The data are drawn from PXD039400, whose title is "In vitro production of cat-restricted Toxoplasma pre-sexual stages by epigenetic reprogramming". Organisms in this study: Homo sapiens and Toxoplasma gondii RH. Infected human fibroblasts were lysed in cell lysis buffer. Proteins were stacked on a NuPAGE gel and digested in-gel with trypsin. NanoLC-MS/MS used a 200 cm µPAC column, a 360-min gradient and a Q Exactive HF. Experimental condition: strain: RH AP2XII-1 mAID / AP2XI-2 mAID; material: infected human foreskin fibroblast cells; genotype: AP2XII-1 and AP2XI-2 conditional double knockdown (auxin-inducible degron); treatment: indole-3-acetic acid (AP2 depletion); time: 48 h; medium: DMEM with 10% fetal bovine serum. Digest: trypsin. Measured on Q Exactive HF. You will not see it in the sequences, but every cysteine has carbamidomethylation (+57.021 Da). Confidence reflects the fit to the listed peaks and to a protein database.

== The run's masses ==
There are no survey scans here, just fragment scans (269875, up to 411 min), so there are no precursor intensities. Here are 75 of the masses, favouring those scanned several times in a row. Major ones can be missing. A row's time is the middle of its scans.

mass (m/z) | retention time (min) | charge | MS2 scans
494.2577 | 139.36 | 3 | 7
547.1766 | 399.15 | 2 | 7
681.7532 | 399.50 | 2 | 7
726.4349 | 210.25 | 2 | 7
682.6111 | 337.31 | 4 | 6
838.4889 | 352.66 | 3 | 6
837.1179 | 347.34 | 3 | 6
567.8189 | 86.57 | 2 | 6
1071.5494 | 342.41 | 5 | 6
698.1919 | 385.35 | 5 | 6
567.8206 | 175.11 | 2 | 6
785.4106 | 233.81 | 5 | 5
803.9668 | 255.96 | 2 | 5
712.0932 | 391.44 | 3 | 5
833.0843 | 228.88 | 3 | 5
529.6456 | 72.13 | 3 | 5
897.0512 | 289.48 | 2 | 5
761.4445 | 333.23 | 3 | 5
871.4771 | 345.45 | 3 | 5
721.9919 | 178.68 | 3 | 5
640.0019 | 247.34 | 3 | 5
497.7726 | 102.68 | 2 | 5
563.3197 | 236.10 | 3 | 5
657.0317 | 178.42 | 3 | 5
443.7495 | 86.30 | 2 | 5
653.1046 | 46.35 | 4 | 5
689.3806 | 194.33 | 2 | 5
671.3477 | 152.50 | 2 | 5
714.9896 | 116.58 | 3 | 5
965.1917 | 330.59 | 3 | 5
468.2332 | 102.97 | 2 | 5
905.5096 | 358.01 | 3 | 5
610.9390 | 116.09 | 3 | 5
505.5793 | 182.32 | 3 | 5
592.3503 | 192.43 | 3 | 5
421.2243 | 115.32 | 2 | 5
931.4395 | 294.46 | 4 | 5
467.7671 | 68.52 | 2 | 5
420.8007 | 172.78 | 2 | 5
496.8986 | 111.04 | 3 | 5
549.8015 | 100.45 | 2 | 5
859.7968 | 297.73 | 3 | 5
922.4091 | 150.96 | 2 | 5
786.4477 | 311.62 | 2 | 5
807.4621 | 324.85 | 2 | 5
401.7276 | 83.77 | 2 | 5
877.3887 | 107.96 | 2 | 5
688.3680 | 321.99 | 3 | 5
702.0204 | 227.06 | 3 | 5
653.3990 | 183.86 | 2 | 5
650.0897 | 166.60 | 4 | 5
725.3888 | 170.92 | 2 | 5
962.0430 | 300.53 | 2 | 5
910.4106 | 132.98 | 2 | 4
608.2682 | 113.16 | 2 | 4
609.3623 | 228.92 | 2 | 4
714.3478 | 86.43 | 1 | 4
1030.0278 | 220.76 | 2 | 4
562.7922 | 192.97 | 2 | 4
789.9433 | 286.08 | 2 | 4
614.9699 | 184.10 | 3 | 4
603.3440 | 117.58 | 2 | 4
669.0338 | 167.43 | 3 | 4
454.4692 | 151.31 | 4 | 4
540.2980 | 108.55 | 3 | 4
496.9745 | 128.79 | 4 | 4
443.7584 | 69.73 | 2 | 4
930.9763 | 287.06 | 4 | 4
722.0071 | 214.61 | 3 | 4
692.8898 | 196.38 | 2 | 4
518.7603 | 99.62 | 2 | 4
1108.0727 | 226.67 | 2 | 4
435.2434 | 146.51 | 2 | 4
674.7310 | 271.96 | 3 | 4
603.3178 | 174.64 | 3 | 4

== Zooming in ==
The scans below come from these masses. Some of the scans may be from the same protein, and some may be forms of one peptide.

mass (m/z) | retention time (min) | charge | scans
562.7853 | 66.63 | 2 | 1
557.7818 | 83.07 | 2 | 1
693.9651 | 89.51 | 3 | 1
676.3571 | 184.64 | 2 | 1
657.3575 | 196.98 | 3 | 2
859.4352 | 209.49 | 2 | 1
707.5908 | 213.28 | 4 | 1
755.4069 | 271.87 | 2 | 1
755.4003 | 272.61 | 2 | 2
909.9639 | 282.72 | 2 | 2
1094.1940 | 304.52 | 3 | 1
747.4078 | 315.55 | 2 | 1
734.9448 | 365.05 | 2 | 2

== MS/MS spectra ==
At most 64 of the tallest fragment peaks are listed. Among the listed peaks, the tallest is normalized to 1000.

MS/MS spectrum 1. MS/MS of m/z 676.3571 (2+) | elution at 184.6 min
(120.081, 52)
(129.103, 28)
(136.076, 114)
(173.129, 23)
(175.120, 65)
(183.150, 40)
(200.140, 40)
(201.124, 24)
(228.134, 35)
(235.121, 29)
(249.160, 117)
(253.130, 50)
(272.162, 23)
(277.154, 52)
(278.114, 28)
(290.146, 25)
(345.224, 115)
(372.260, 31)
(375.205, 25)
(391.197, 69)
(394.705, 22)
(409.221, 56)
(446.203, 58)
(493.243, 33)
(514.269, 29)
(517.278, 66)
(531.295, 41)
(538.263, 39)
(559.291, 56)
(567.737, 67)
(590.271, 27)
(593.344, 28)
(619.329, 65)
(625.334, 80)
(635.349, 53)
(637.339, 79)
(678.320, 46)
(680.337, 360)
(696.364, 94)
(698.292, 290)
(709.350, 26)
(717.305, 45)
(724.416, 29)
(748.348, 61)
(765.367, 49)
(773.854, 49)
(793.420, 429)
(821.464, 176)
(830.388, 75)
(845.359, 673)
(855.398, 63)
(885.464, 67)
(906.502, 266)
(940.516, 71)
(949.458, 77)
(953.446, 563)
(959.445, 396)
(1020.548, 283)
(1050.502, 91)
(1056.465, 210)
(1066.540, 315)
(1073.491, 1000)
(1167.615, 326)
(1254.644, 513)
Rank 1: PSFNLLYGDLGR
Confidence: 99%
From: Putative transmembrane protein (BN1205_002350, B9PR67, Toxoplasma gondii)
Ions assigned: y(1) 175.120, y(3) 345.224, y(6) 680.337, y(7) 793.420, y(8) 906.502, y(9) 1020.548, y(10) 1167.615, y(11) 1254.644, b(4) 446.203, b(5) 559.291, a(5) 531.295, internal FNL 375.205, immonium F 120.081, immonium Y 136.076

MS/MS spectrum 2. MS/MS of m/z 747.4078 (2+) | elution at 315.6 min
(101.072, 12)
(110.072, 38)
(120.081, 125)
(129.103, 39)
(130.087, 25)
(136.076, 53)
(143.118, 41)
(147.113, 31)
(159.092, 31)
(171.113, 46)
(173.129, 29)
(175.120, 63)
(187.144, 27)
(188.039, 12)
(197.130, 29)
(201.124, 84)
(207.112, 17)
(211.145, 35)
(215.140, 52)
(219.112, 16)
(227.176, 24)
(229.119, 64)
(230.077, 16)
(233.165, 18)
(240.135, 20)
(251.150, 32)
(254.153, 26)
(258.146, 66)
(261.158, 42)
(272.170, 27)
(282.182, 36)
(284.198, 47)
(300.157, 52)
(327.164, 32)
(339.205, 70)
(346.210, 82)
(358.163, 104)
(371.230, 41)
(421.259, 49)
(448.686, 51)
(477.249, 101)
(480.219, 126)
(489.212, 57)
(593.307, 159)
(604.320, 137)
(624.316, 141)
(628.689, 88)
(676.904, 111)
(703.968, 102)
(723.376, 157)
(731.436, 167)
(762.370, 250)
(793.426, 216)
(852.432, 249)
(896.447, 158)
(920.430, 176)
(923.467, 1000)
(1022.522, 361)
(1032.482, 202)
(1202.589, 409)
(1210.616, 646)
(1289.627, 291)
Rank 1: GLLSTVAEVFMAQK
Confidence: 99%
From: Putative transmembrane protein (BN1205_002350, B9PR67, Toxoplasma gondii)
Ions assigned: y(1) 147.113, y(3) 346.210, y(4) 477.249, y(5) 624.316, y(7) 852.432, y(8) 923.467, y(11) 1210.616, b(2) 171.113, b(3) 284.198, b(4) 371.230, y(1)-H2O 129.103, y(1)-NH3 130.087, y(2)-NH3 258.146, a(2) 143.118, internal LS-CO 173.129, internal LS 201.124, internal LL 227.176, internal EV 229.119, internal VAE 300.157, immonium Q 101.072, immonium F 120.081

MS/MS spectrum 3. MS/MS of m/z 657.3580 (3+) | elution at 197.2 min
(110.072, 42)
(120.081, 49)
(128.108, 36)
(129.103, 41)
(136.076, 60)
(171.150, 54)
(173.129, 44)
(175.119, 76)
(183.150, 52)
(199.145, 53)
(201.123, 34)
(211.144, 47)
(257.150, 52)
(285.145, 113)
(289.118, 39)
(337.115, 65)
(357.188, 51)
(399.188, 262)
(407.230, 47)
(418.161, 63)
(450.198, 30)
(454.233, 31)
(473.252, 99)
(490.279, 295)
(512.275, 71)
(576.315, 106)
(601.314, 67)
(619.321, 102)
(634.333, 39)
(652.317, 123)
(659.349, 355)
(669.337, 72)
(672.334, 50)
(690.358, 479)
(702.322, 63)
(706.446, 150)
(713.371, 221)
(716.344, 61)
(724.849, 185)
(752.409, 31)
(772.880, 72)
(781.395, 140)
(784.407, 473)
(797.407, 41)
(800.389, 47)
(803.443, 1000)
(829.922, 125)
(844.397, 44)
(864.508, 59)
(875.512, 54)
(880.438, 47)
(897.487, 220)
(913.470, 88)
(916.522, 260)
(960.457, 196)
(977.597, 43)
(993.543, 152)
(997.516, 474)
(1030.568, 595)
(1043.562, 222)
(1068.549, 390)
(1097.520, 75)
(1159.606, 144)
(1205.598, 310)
Rank 1: VVLPIAGDHATNLW[Dioxidation]YIR
Confidence: 85%
From: Putative transmembrane protein (BN1205_002350, B9PR67, Toxoplasma gondii)
Ions assigned: y(1) 175.119, y(4) 669.337, y(7) 997.516, y(8) 1068.549, y(9) 1205.598, y(12)++ 724.849, y(13)++ 781.395, y(14)++ 829.922, b(2) 199.145, y(4)-NH3 652.317, y(12)-NH3++ 716.344, y(13)-NH3++ 772.880, a(2) 171.150, internal PIAGD 454.233, immonium H 110.072, immonium Y 136.076

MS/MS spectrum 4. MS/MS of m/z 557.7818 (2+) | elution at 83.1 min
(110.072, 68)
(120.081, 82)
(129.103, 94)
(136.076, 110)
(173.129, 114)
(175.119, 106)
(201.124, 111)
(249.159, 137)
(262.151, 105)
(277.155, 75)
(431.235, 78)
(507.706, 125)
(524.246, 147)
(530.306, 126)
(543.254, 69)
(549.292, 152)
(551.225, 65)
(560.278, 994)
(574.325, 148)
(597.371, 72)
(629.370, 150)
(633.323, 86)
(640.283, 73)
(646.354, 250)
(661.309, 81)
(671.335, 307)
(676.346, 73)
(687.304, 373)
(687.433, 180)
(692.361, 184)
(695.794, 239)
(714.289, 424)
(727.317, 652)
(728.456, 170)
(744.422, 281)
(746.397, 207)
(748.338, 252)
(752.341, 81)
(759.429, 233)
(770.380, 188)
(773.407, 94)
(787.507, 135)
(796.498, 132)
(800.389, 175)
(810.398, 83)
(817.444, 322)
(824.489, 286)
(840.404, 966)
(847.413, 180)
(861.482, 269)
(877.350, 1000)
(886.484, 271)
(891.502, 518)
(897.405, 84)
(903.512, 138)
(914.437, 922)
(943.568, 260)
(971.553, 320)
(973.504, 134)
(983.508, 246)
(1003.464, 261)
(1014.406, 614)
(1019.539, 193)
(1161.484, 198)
Rank 1: TVNLYFDSR
Confidence: 99%
From: Putative transmembrane protein (BN1205_002350, B9PR67, Toxoplasma gondii)
Ions assigned: y(1) 175.119, y(2) 262.151, y(4) 524.246, y(5) 687.304, y(6) 800.389, y(7) 914.437, b(2) 201.124, y(7)-NH3 897.405, a(2) 173.129, immonium F 120.081, immonium Y 136.076
Probable second peptide in the scan: GFVEPDHYVVVGAQR/3 at m/z 558.29, with y(4) 431.235, y(5) 530.306, y(6) 629.370, y(8) 891.502

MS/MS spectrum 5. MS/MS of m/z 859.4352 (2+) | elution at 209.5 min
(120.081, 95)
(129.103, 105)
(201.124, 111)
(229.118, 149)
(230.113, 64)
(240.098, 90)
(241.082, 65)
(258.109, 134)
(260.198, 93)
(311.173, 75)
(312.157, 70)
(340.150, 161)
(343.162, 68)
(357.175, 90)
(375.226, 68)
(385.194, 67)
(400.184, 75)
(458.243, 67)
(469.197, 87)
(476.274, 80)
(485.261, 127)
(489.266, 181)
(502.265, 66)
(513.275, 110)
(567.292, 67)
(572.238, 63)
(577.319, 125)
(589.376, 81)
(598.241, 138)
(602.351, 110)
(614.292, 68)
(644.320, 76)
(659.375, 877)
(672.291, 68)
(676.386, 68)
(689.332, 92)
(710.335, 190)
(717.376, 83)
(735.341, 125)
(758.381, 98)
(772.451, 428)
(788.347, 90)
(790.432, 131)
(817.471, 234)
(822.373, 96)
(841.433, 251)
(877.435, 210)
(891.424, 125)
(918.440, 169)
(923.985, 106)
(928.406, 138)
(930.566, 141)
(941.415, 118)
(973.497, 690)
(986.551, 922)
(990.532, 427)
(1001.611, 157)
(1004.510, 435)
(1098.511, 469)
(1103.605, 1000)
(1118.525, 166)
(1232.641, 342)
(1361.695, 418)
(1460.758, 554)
Rank 1: QEVEELW[Dioxidation]IGLNDLK
Confidence: 90%
From: C-type mannose receptor 2 (MRC2, Q9UBG0, Homo sapiens)
Ions assigned: y(2) 260.198, y(3) 375.226, y(4) 489.266, y(5) 602.351, y(6) 659.375, y(7) 772.451, y(8) 990.532, y(9) 1103.605, y(10) 1232.641, y(11) 1361.695, y(12) 1460.758, b(2) 258.109, b(3) 357.175, y(1)-H2O 129.103, y(8)-NH3 973.497, b(2)-H2O 240.098, b(2)-NH3 241.082, b(3)-NH3 340.150, b(4)-NH3 469.197, b(5)-NH3 598.241, b(6)-H2O 710.335, b(7)-H2O 928.406, b(9)-H2O 1098.511, a(2) 230.113, internal EV-CO 201.124, internal EV 229.118, internal LND 343.162, internal GLND 400.184, internal LW[Dioxidation]IG 502.265

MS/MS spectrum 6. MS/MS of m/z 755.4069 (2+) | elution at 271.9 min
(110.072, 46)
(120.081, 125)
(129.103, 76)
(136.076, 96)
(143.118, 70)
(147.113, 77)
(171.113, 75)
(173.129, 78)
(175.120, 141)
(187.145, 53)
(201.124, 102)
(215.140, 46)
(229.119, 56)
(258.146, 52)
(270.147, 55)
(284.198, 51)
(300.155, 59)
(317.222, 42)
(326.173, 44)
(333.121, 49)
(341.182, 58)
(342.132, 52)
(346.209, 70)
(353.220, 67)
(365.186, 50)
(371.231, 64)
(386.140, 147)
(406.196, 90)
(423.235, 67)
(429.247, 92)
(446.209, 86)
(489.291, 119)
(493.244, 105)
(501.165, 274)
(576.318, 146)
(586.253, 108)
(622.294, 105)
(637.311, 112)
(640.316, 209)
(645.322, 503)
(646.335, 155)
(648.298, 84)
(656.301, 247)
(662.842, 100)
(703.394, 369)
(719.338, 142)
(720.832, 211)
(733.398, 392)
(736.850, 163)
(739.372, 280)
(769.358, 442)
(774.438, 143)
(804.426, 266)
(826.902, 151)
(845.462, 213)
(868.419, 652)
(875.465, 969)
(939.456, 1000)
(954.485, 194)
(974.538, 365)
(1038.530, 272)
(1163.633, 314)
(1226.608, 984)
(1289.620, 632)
Compared with scan 2, the neutral mass is about 16.00 Da heavier. The peaks in common include scan 2's b(2), b(3), b(4), y(1) and y(3). Shifted by that mass: that scan's y(4) to 493.244, y(5) to 640.316, y(7) to 868.419, y(8) to 939.456, y(11) to 1226.608.
Rank 1: GLLSTVAEVFM[Oxidation]AQK
Confidence: 99%
From: Putative transmembrane protein (BN1205_002350, B9PR67, Toxoplasma gondii)
Ions assigned: y(1) 147.113, y(3) 346.209, y(4) 493.244, y(5) 640.316, y(6) 739.372, y(7) 868.419, y(8) 939.456, y(9) 1038.530, y(11) 1226.608, b(2) 171.113, b(3) 284.198, b(4) 371.231, y(1)-H2O 129.103, y(2)-NH3 258.146, y(4)-CH4SO 429.247, y(5)-CH4SO 576.318, y(7)-CH4SO 804.426, y(8)-CH4SO 875.465, b(4)-H2O 353.220, a(2) 143.118, internal VAE 300.155, immonium F 120.081

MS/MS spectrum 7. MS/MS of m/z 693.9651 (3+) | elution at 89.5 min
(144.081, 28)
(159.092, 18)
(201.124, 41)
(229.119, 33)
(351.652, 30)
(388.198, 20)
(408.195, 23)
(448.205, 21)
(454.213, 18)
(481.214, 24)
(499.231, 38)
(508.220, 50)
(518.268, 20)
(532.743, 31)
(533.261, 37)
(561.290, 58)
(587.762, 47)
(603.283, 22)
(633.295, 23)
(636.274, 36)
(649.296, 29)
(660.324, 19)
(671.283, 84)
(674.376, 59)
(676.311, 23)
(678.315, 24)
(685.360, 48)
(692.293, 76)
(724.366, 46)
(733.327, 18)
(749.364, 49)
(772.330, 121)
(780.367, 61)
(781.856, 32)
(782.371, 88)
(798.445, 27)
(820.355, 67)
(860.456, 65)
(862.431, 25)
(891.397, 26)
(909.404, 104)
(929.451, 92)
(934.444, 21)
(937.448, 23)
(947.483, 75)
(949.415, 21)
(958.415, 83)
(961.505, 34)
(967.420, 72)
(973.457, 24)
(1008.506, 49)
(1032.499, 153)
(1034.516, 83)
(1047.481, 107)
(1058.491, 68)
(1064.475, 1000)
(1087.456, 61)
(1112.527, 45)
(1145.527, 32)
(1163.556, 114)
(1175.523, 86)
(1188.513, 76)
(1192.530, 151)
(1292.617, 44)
Rank 1: VECEPSWQPFQGHCYR
Confidence: 99%
From: C-type mannose receptor 2 (MRC2, Q9UBG0, Homo sapiens)
Ions assigned: y(5) 692.293, y(6) 820.355, y(7) 967.420, y(8) 1064.475, y(8)++ 532.743, y(9) 1192.530, y(11)++ 733.327, y(12)++ 781.856, b(2) 229.119, y(9)-NH3 1175.523, a(2) 201.124, internal PSWQ 499.231, immonium W 159.092

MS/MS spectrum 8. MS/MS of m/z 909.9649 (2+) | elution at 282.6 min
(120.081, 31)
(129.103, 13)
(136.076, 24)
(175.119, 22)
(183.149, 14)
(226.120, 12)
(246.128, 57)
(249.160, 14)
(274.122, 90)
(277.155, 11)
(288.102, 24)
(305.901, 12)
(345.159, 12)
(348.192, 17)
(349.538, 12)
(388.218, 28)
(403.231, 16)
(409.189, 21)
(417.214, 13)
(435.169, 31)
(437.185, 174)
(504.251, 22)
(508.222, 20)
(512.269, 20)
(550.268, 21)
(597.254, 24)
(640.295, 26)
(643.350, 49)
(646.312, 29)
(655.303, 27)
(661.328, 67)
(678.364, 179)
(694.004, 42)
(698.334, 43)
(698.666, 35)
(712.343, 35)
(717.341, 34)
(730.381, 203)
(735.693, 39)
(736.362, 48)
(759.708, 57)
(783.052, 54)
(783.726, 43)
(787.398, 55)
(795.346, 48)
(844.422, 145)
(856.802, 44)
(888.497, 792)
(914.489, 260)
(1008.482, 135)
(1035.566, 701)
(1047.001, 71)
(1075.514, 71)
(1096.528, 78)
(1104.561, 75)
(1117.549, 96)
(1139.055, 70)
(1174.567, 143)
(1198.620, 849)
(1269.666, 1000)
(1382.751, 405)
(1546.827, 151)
Rank 1: CLYIAYFPIPATSFR
Confidence: 99%
From: Putative transmembrane protein (BN1205_002350, B9PR67, Toxoplasma gondii)
Ions assigned: y(1) 175.119, y(6) 678.364, y(8) 888.497, y(9) 1035.566, y(10) 1198.620, y(11) 1269.666, y(12) 1382.751, b(2) 274.122, b(3) 437.185, b(4) 550.268, y(6)-NH3 661.328, a(2) 246.128, a(3) 409.189, internal LY-CO 249.160, internal LY 277.155, internal YIA 348.192, immonium F 120.081, immonium Y 136.076

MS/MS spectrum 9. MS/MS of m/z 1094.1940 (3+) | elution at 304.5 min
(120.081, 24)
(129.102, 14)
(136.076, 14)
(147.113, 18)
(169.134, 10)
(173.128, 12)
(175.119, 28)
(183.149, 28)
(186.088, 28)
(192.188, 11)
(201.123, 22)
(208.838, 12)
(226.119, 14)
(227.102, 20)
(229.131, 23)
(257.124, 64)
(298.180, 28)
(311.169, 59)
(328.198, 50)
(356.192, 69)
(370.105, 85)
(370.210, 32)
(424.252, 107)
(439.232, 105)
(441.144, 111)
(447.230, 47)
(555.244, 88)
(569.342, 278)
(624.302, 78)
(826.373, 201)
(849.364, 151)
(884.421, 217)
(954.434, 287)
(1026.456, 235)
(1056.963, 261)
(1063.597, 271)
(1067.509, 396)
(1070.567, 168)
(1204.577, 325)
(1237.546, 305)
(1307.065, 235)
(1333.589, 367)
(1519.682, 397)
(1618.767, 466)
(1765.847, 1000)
Rank 1: AGGAVLSILDEM[Oxidation]ENVFVWEHLQSYEGQSR
Confidence: 90%
From: C-type mannose receptor 2 (MRC2, Q9UBG0, Homo sapiens)
Ions assigned: y(1) 175.119, y(4) 447.230, y(7) 826.373, y(8) 954.434, y(9) 1067.509, y(10) 1204.577, y(11) 1333.589, y(12) 1519.682, y(13) 1618.767, y(14) 1765.847, b(3) 186.088, b(4) 257.124, b(5) 356.192, a(4) 229.131, a(5) 328.198, internal LS-CO 173.128, internal LS 201.123, immonium F 120.081, immonium Y 136.076

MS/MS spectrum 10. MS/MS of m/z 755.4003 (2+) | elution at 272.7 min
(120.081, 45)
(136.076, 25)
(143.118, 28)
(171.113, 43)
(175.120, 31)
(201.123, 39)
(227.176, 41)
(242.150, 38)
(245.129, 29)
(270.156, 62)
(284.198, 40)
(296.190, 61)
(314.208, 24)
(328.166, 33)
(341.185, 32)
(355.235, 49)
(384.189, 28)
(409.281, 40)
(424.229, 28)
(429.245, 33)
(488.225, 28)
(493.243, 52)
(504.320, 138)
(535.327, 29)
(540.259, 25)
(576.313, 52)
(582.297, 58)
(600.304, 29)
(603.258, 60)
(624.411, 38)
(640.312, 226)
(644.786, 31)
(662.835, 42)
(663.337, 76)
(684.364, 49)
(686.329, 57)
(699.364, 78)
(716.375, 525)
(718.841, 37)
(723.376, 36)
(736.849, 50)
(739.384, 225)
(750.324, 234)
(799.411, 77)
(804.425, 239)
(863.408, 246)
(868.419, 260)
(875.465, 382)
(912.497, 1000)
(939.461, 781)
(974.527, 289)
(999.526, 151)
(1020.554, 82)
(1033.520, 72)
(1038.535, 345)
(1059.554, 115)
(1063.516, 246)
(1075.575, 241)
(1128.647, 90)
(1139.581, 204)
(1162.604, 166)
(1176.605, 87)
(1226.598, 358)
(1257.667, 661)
The same precursor as scan 6. The peaks in common include that scan's b(3), y(4), y(5), y(6), y(7), y(8), y(9) and y(11).
Rank 1: GLLSTVAEVFM[Oxidation]AQK
Confidence: 90%
From: Putative transmembrane protein (BN1205_002350, B9PR67, Toxoplasma gondii)
Ions assigned: y(4) 493.243, y(5) 640.312, y(6) 739.384, y(7) 868.419, y(8) 939.461, y(9) 1038.535, y(10) 1139.581, y(11) 1226.598, b(2) 171.113, b(3) 284.198, y(4)-CH4SO 429.245, y(5)-CH4SO 576.313, y(7)-CH4SO 804.425, y(8)-CH4SO 875.465, y(9)-CH4SO 974.527, y(10)-CH4SO 1075.575, y(11)-CH4SO 1162.604, a(2) 143.118, internal LLS 314.208, immonium F 120.081
Probable second peptide in the scan: VAALVLDSIETQM[Oxidation]QQLPFLK/3 at m/z 754.08, with b(3) 242.150, b(4) 355.235, y(4) 504.320, y(8) 1020.554

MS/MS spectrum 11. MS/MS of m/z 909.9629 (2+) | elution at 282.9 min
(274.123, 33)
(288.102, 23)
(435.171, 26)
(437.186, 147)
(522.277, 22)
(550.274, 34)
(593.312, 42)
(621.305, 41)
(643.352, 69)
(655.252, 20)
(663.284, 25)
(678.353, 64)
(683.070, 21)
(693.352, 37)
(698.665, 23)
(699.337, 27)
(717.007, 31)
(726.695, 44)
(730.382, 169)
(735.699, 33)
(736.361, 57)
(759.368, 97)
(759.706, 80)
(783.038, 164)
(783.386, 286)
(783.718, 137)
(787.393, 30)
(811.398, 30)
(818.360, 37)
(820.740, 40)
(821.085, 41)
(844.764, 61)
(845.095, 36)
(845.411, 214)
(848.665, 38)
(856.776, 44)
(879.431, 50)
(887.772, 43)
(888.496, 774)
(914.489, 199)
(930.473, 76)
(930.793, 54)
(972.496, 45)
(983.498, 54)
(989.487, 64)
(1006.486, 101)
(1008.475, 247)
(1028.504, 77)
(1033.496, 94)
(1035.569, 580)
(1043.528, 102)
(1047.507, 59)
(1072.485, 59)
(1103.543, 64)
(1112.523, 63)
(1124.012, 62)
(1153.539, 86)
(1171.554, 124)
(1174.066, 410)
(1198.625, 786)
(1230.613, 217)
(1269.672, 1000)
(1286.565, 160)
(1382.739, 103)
Same precursor as scan 8 and at about the same time. The peaks in common include that scan's b(3), b(4), y(6), y(8), y(9), y(10), y(11) and y(12).
Rank 1: CLYIAYFPIPATSFR
Confidence: 90%
From: Putative transmembrane protein (BN1205_002350, B9PR67, Toxoplasma gondii)
Ions assigned: y(6) 678.353, y(8) 888.496, y(9) 1035.569, y(10) 1198.625, y(11) 1269.672, y(12) 1382.739, b(2) 274.123, b(3) 437.186, b(4) 550.274, b(5) 621.305, b(8) 1028.504, a(4) 522.277, a(5) 593.312

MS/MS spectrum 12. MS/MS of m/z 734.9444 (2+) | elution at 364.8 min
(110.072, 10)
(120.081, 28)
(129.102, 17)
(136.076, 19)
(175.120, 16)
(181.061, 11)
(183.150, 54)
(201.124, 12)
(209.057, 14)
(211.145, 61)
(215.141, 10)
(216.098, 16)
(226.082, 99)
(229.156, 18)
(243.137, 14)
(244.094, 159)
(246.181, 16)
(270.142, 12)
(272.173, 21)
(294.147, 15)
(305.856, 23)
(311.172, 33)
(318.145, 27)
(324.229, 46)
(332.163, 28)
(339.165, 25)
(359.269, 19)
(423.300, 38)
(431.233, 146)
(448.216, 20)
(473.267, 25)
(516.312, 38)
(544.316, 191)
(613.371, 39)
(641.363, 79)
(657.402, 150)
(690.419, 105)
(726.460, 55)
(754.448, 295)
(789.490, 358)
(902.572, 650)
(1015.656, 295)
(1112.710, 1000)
Rank 1: ENLPLIVW[Dioxidation]LLVK
Confidence: 90%
From: Dolichol-phosphate mannosyltransferase subunit 1 (DPM1, O60762, Homo sapiens)
Ions assigned: y(2) 246.181, y(3) 359.269, y(5) 690.419, y(6) 789.490, y(7) 902.572, y(8) 1015.656, y(9) 1112.710, b(2) 244.094, y(1)-H2O 129.102, y(2)-NH3 229.156, b(2)-H2O 226.082, b(3)-H2O 339.165, a(2) 216.098, internal LP-CO 183.150, internal LP 211.145, internal VW[Dioxidation] 318.145, internal LPL 324.229, internal W[Dioxidation]L 332.163, internal PLIV 423.300, internal IVW[Dioxidation] 431.233, internal LIVW[Dioxidation] 544.316, internal PLIVW[Dioxidation] 641.363, internal PLIVW[Dioxidation]L 754.448

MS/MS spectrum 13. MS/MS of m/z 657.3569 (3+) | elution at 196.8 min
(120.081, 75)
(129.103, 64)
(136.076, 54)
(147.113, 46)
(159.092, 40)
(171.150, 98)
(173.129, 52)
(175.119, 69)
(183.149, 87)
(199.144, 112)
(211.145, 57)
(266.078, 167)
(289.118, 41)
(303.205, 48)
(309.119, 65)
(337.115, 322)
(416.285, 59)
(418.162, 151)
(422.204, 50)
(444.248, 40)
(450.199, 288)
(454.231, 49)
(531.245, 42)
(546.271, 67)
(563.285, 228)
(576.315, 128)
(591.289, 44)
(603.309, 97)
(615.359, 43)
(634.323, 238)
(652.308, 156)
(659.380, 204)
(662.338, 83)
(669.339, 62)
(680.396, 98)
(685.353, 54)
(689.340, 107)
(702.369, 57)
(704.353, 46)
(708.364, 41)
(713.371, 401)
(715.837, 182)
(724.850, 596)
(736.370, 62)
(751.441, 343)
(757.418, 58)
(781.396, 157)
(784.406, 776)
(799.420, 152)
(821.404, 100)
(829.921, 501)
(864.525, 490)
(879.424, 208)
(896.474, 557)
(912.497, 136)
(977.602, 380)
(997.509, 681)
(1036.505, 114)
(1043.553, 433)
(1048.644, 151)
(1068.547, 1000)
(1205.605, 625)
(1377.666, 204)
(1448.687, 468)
Same precursor as scan 3 and at about the same time. The peaks in common include scan 3's y(1), y(4), y(7), y(8), y(9), y(12)++, y(13)++ and y(14)++.
Rank 1: VVLPIAGDHATNLW[Dioxidation]YIR
Confidence: 85%
From: Putative transmembrane protein (BN1205_002350, B9PR67, Toxoplasma gondii)
Ions assigned: y(1) 175.119, y(4) 669.339, y(6) 896.474, y(7) 997.509, y(8) 1068.547, y(9) 1205.605, y(9)++ 603.309, y(11) 1377.666, y(11)++ 689.340, y(12) 1448.687, y(12)++ 724.850, y(13)++ 781.396, y(14)++ 829.921, b(2) 199.144, y(4)-NH3 652.308, y(6)-NH3 879.424, y(12)-H2O++ 715.837, y(14)-NH3++ 821.404, a(2) 171.150, internal LP-CO 183.149, internal LP 211.145, internal PIAGD 454.231, internal PIAGDH 591.289, immonium Y 136.076, immonium W 159.092

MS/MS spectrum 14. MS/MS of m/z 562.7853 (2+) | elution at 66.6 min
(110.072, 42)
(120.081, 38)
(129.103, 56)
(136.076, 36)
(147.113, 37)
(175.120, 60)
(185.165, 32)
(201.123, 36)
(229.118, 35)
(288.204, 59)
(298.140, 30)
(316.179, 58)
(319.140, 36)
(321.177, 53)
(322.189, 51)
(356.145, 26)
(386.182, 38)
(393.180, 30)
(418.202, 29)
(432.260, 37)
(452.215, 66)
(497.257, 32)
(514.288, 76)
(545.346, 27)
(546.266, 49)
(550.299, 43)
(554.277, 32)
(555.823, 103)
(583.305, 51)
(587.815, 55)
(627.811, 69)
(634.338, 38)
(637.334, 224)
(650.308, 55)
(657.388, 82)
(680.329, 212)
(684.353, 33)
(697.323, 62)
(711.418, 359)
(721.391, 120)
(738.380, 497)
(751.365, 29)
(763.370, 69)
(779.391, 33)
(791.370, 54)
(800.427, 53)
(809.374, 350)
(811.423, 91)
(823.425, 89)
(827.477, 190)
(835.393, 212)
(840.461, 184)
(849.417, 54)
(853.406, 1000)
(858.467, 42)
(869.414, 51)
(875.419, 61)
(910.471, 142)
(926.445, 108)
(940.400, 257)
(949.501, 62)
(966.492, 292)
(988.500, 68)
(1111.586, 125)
Rank 1: SAIDTSVEFR
Confidence: 99%
From: Putative transmembrane protein (BN1205_002350, B9PR67, Toxoplasma gondii)
Ions assigned: y(1) 175.120, y(2) 322.189, y(4) 550.299, y(5) 637.334, y(6) 738.380, y(7) 853.406, y(8) 966.492, y(7)-H2O 835.393, y(7)-H2O++ 418.202, immonium F 120.081

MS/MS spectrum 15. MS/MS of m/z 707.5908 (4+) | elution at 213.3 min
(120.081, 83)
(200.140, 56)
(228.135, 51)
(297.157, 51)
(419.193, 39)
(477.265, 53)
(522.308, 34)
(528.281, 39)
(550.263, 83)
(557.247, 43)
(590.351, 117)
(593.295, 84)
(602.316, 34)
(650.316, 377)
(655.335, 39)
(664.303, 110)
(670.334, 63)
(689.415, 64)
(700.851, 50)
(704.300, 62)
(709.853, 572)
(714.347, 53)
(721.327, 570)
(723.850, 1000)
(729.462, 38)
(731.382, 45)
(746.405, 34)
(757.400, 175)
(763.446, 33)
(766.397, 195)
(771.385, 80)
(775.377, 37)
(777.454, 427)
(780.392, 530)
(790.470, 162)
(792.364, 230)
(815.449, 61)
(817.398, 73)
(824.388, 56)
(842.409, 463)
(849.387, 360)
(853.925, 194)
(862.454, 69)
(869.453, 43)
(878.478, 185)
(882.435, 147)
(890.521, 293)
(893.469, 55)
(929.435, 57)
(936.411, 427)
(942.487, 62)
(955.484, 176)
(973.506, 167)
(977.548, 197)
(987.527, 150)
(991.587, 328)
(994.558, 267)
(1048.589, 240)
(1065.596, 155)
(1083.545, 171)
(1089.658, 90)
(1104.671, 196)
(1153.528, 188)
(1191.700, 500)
Rank 1: SGAFGHLFRPDNFIFGQSGAGNNW[Dioxidation]AK
Confidence: 90%
From: Tubulin beta-3 chain (TUBB3, Q13509, Homo sapiens)
Ions assigned: y(4) 550.263, y(5) 664.303, y(6) 721.327, y(7) 792.364, y(8) 849.387, y(9) 936.411, b(6) 557.247, b(7) 670.334, b(8) 817.398, b(9) 973.506, b(11)++ 593.295, b(12)++ 650.316, b(13)++ 723.850, b(14)++ 780.392, b(15)++ 853.925, b(16)++ 882.435, y(2)-H2O 200.140, y(3)-NH3 419.193, y(6)-NH3 704.300, b(9)-H2O 955.484, b(14)-H2O++ 771.385, immonium F 120.081

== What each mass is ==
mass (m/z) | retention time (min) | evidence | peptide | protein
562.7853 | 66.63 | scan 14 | SAIDTSVEFR | Putative transmembrane protein (B9PR67)
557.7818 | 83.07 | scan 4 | TVNLYFDSR | Putative transmembrane protein (B9PR67)
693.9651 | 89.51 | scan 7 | VECEPSWQPFQGHCYR | MRC2
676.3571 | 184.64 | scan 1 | PSFNLLYGDLGR | Putative transmembrane protein (B9PR67)
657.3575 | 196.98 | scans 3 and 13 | VVLPIAGDHATNLW[Dioxidation]YIR | Putative transmembrane protein (B9PR67)
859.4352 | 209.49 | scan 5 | QEVEELW[Dioxidation]IGLNDLK | MRC2
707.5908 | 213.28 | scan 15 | SGAFGHLFRPDNFIFGQSGAGNNW[Dioxidation]AK | TUBB3
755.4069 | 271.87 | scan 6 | GLLSTVAEVFM[Oxidation]AQK | Putative transmembrane protein (B9PR67)
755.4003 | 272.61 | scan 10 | GLLSTVAEVFM[Oxidation]AQK | Putative transmembrane protein (B9PR67)
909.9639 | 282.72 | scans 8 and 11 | CLYIAYFPIPATSFR | Putative transmembrane protein (B9PR67)
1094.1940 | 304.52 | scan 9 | AGGAVLSILDEM[Oxidation]ENVFVWEHLQSYEGQSR | MRC2
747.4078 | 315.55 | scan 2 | GLLSTVAEVFMAQK | Putative transmembrane protein (B9PR67)
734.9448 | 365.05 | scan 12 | ENLPLIVW[Dioxidation]LLVK | DPM1

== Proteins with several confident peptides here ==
- Scans 1, 2, 3, 4, 6, 8, 10, 11, 13 and 14: 6 peptides of Putative transmembrane protein (BN1205_002350, B9PR67, Toxoplasma gondii). These scans cover residues 88-99, 141-157, 160-168, 174-188, 223-236 and 305-314 of its 333 residues.
- Scans 5, 7 and 9: 3 peptides of C-type mannose receptor 2 (MRC2, Q9UBG0, Homo sapiens). These scans cover residues 380-395, 435-448 and 1298-1326 of its 1479 residues.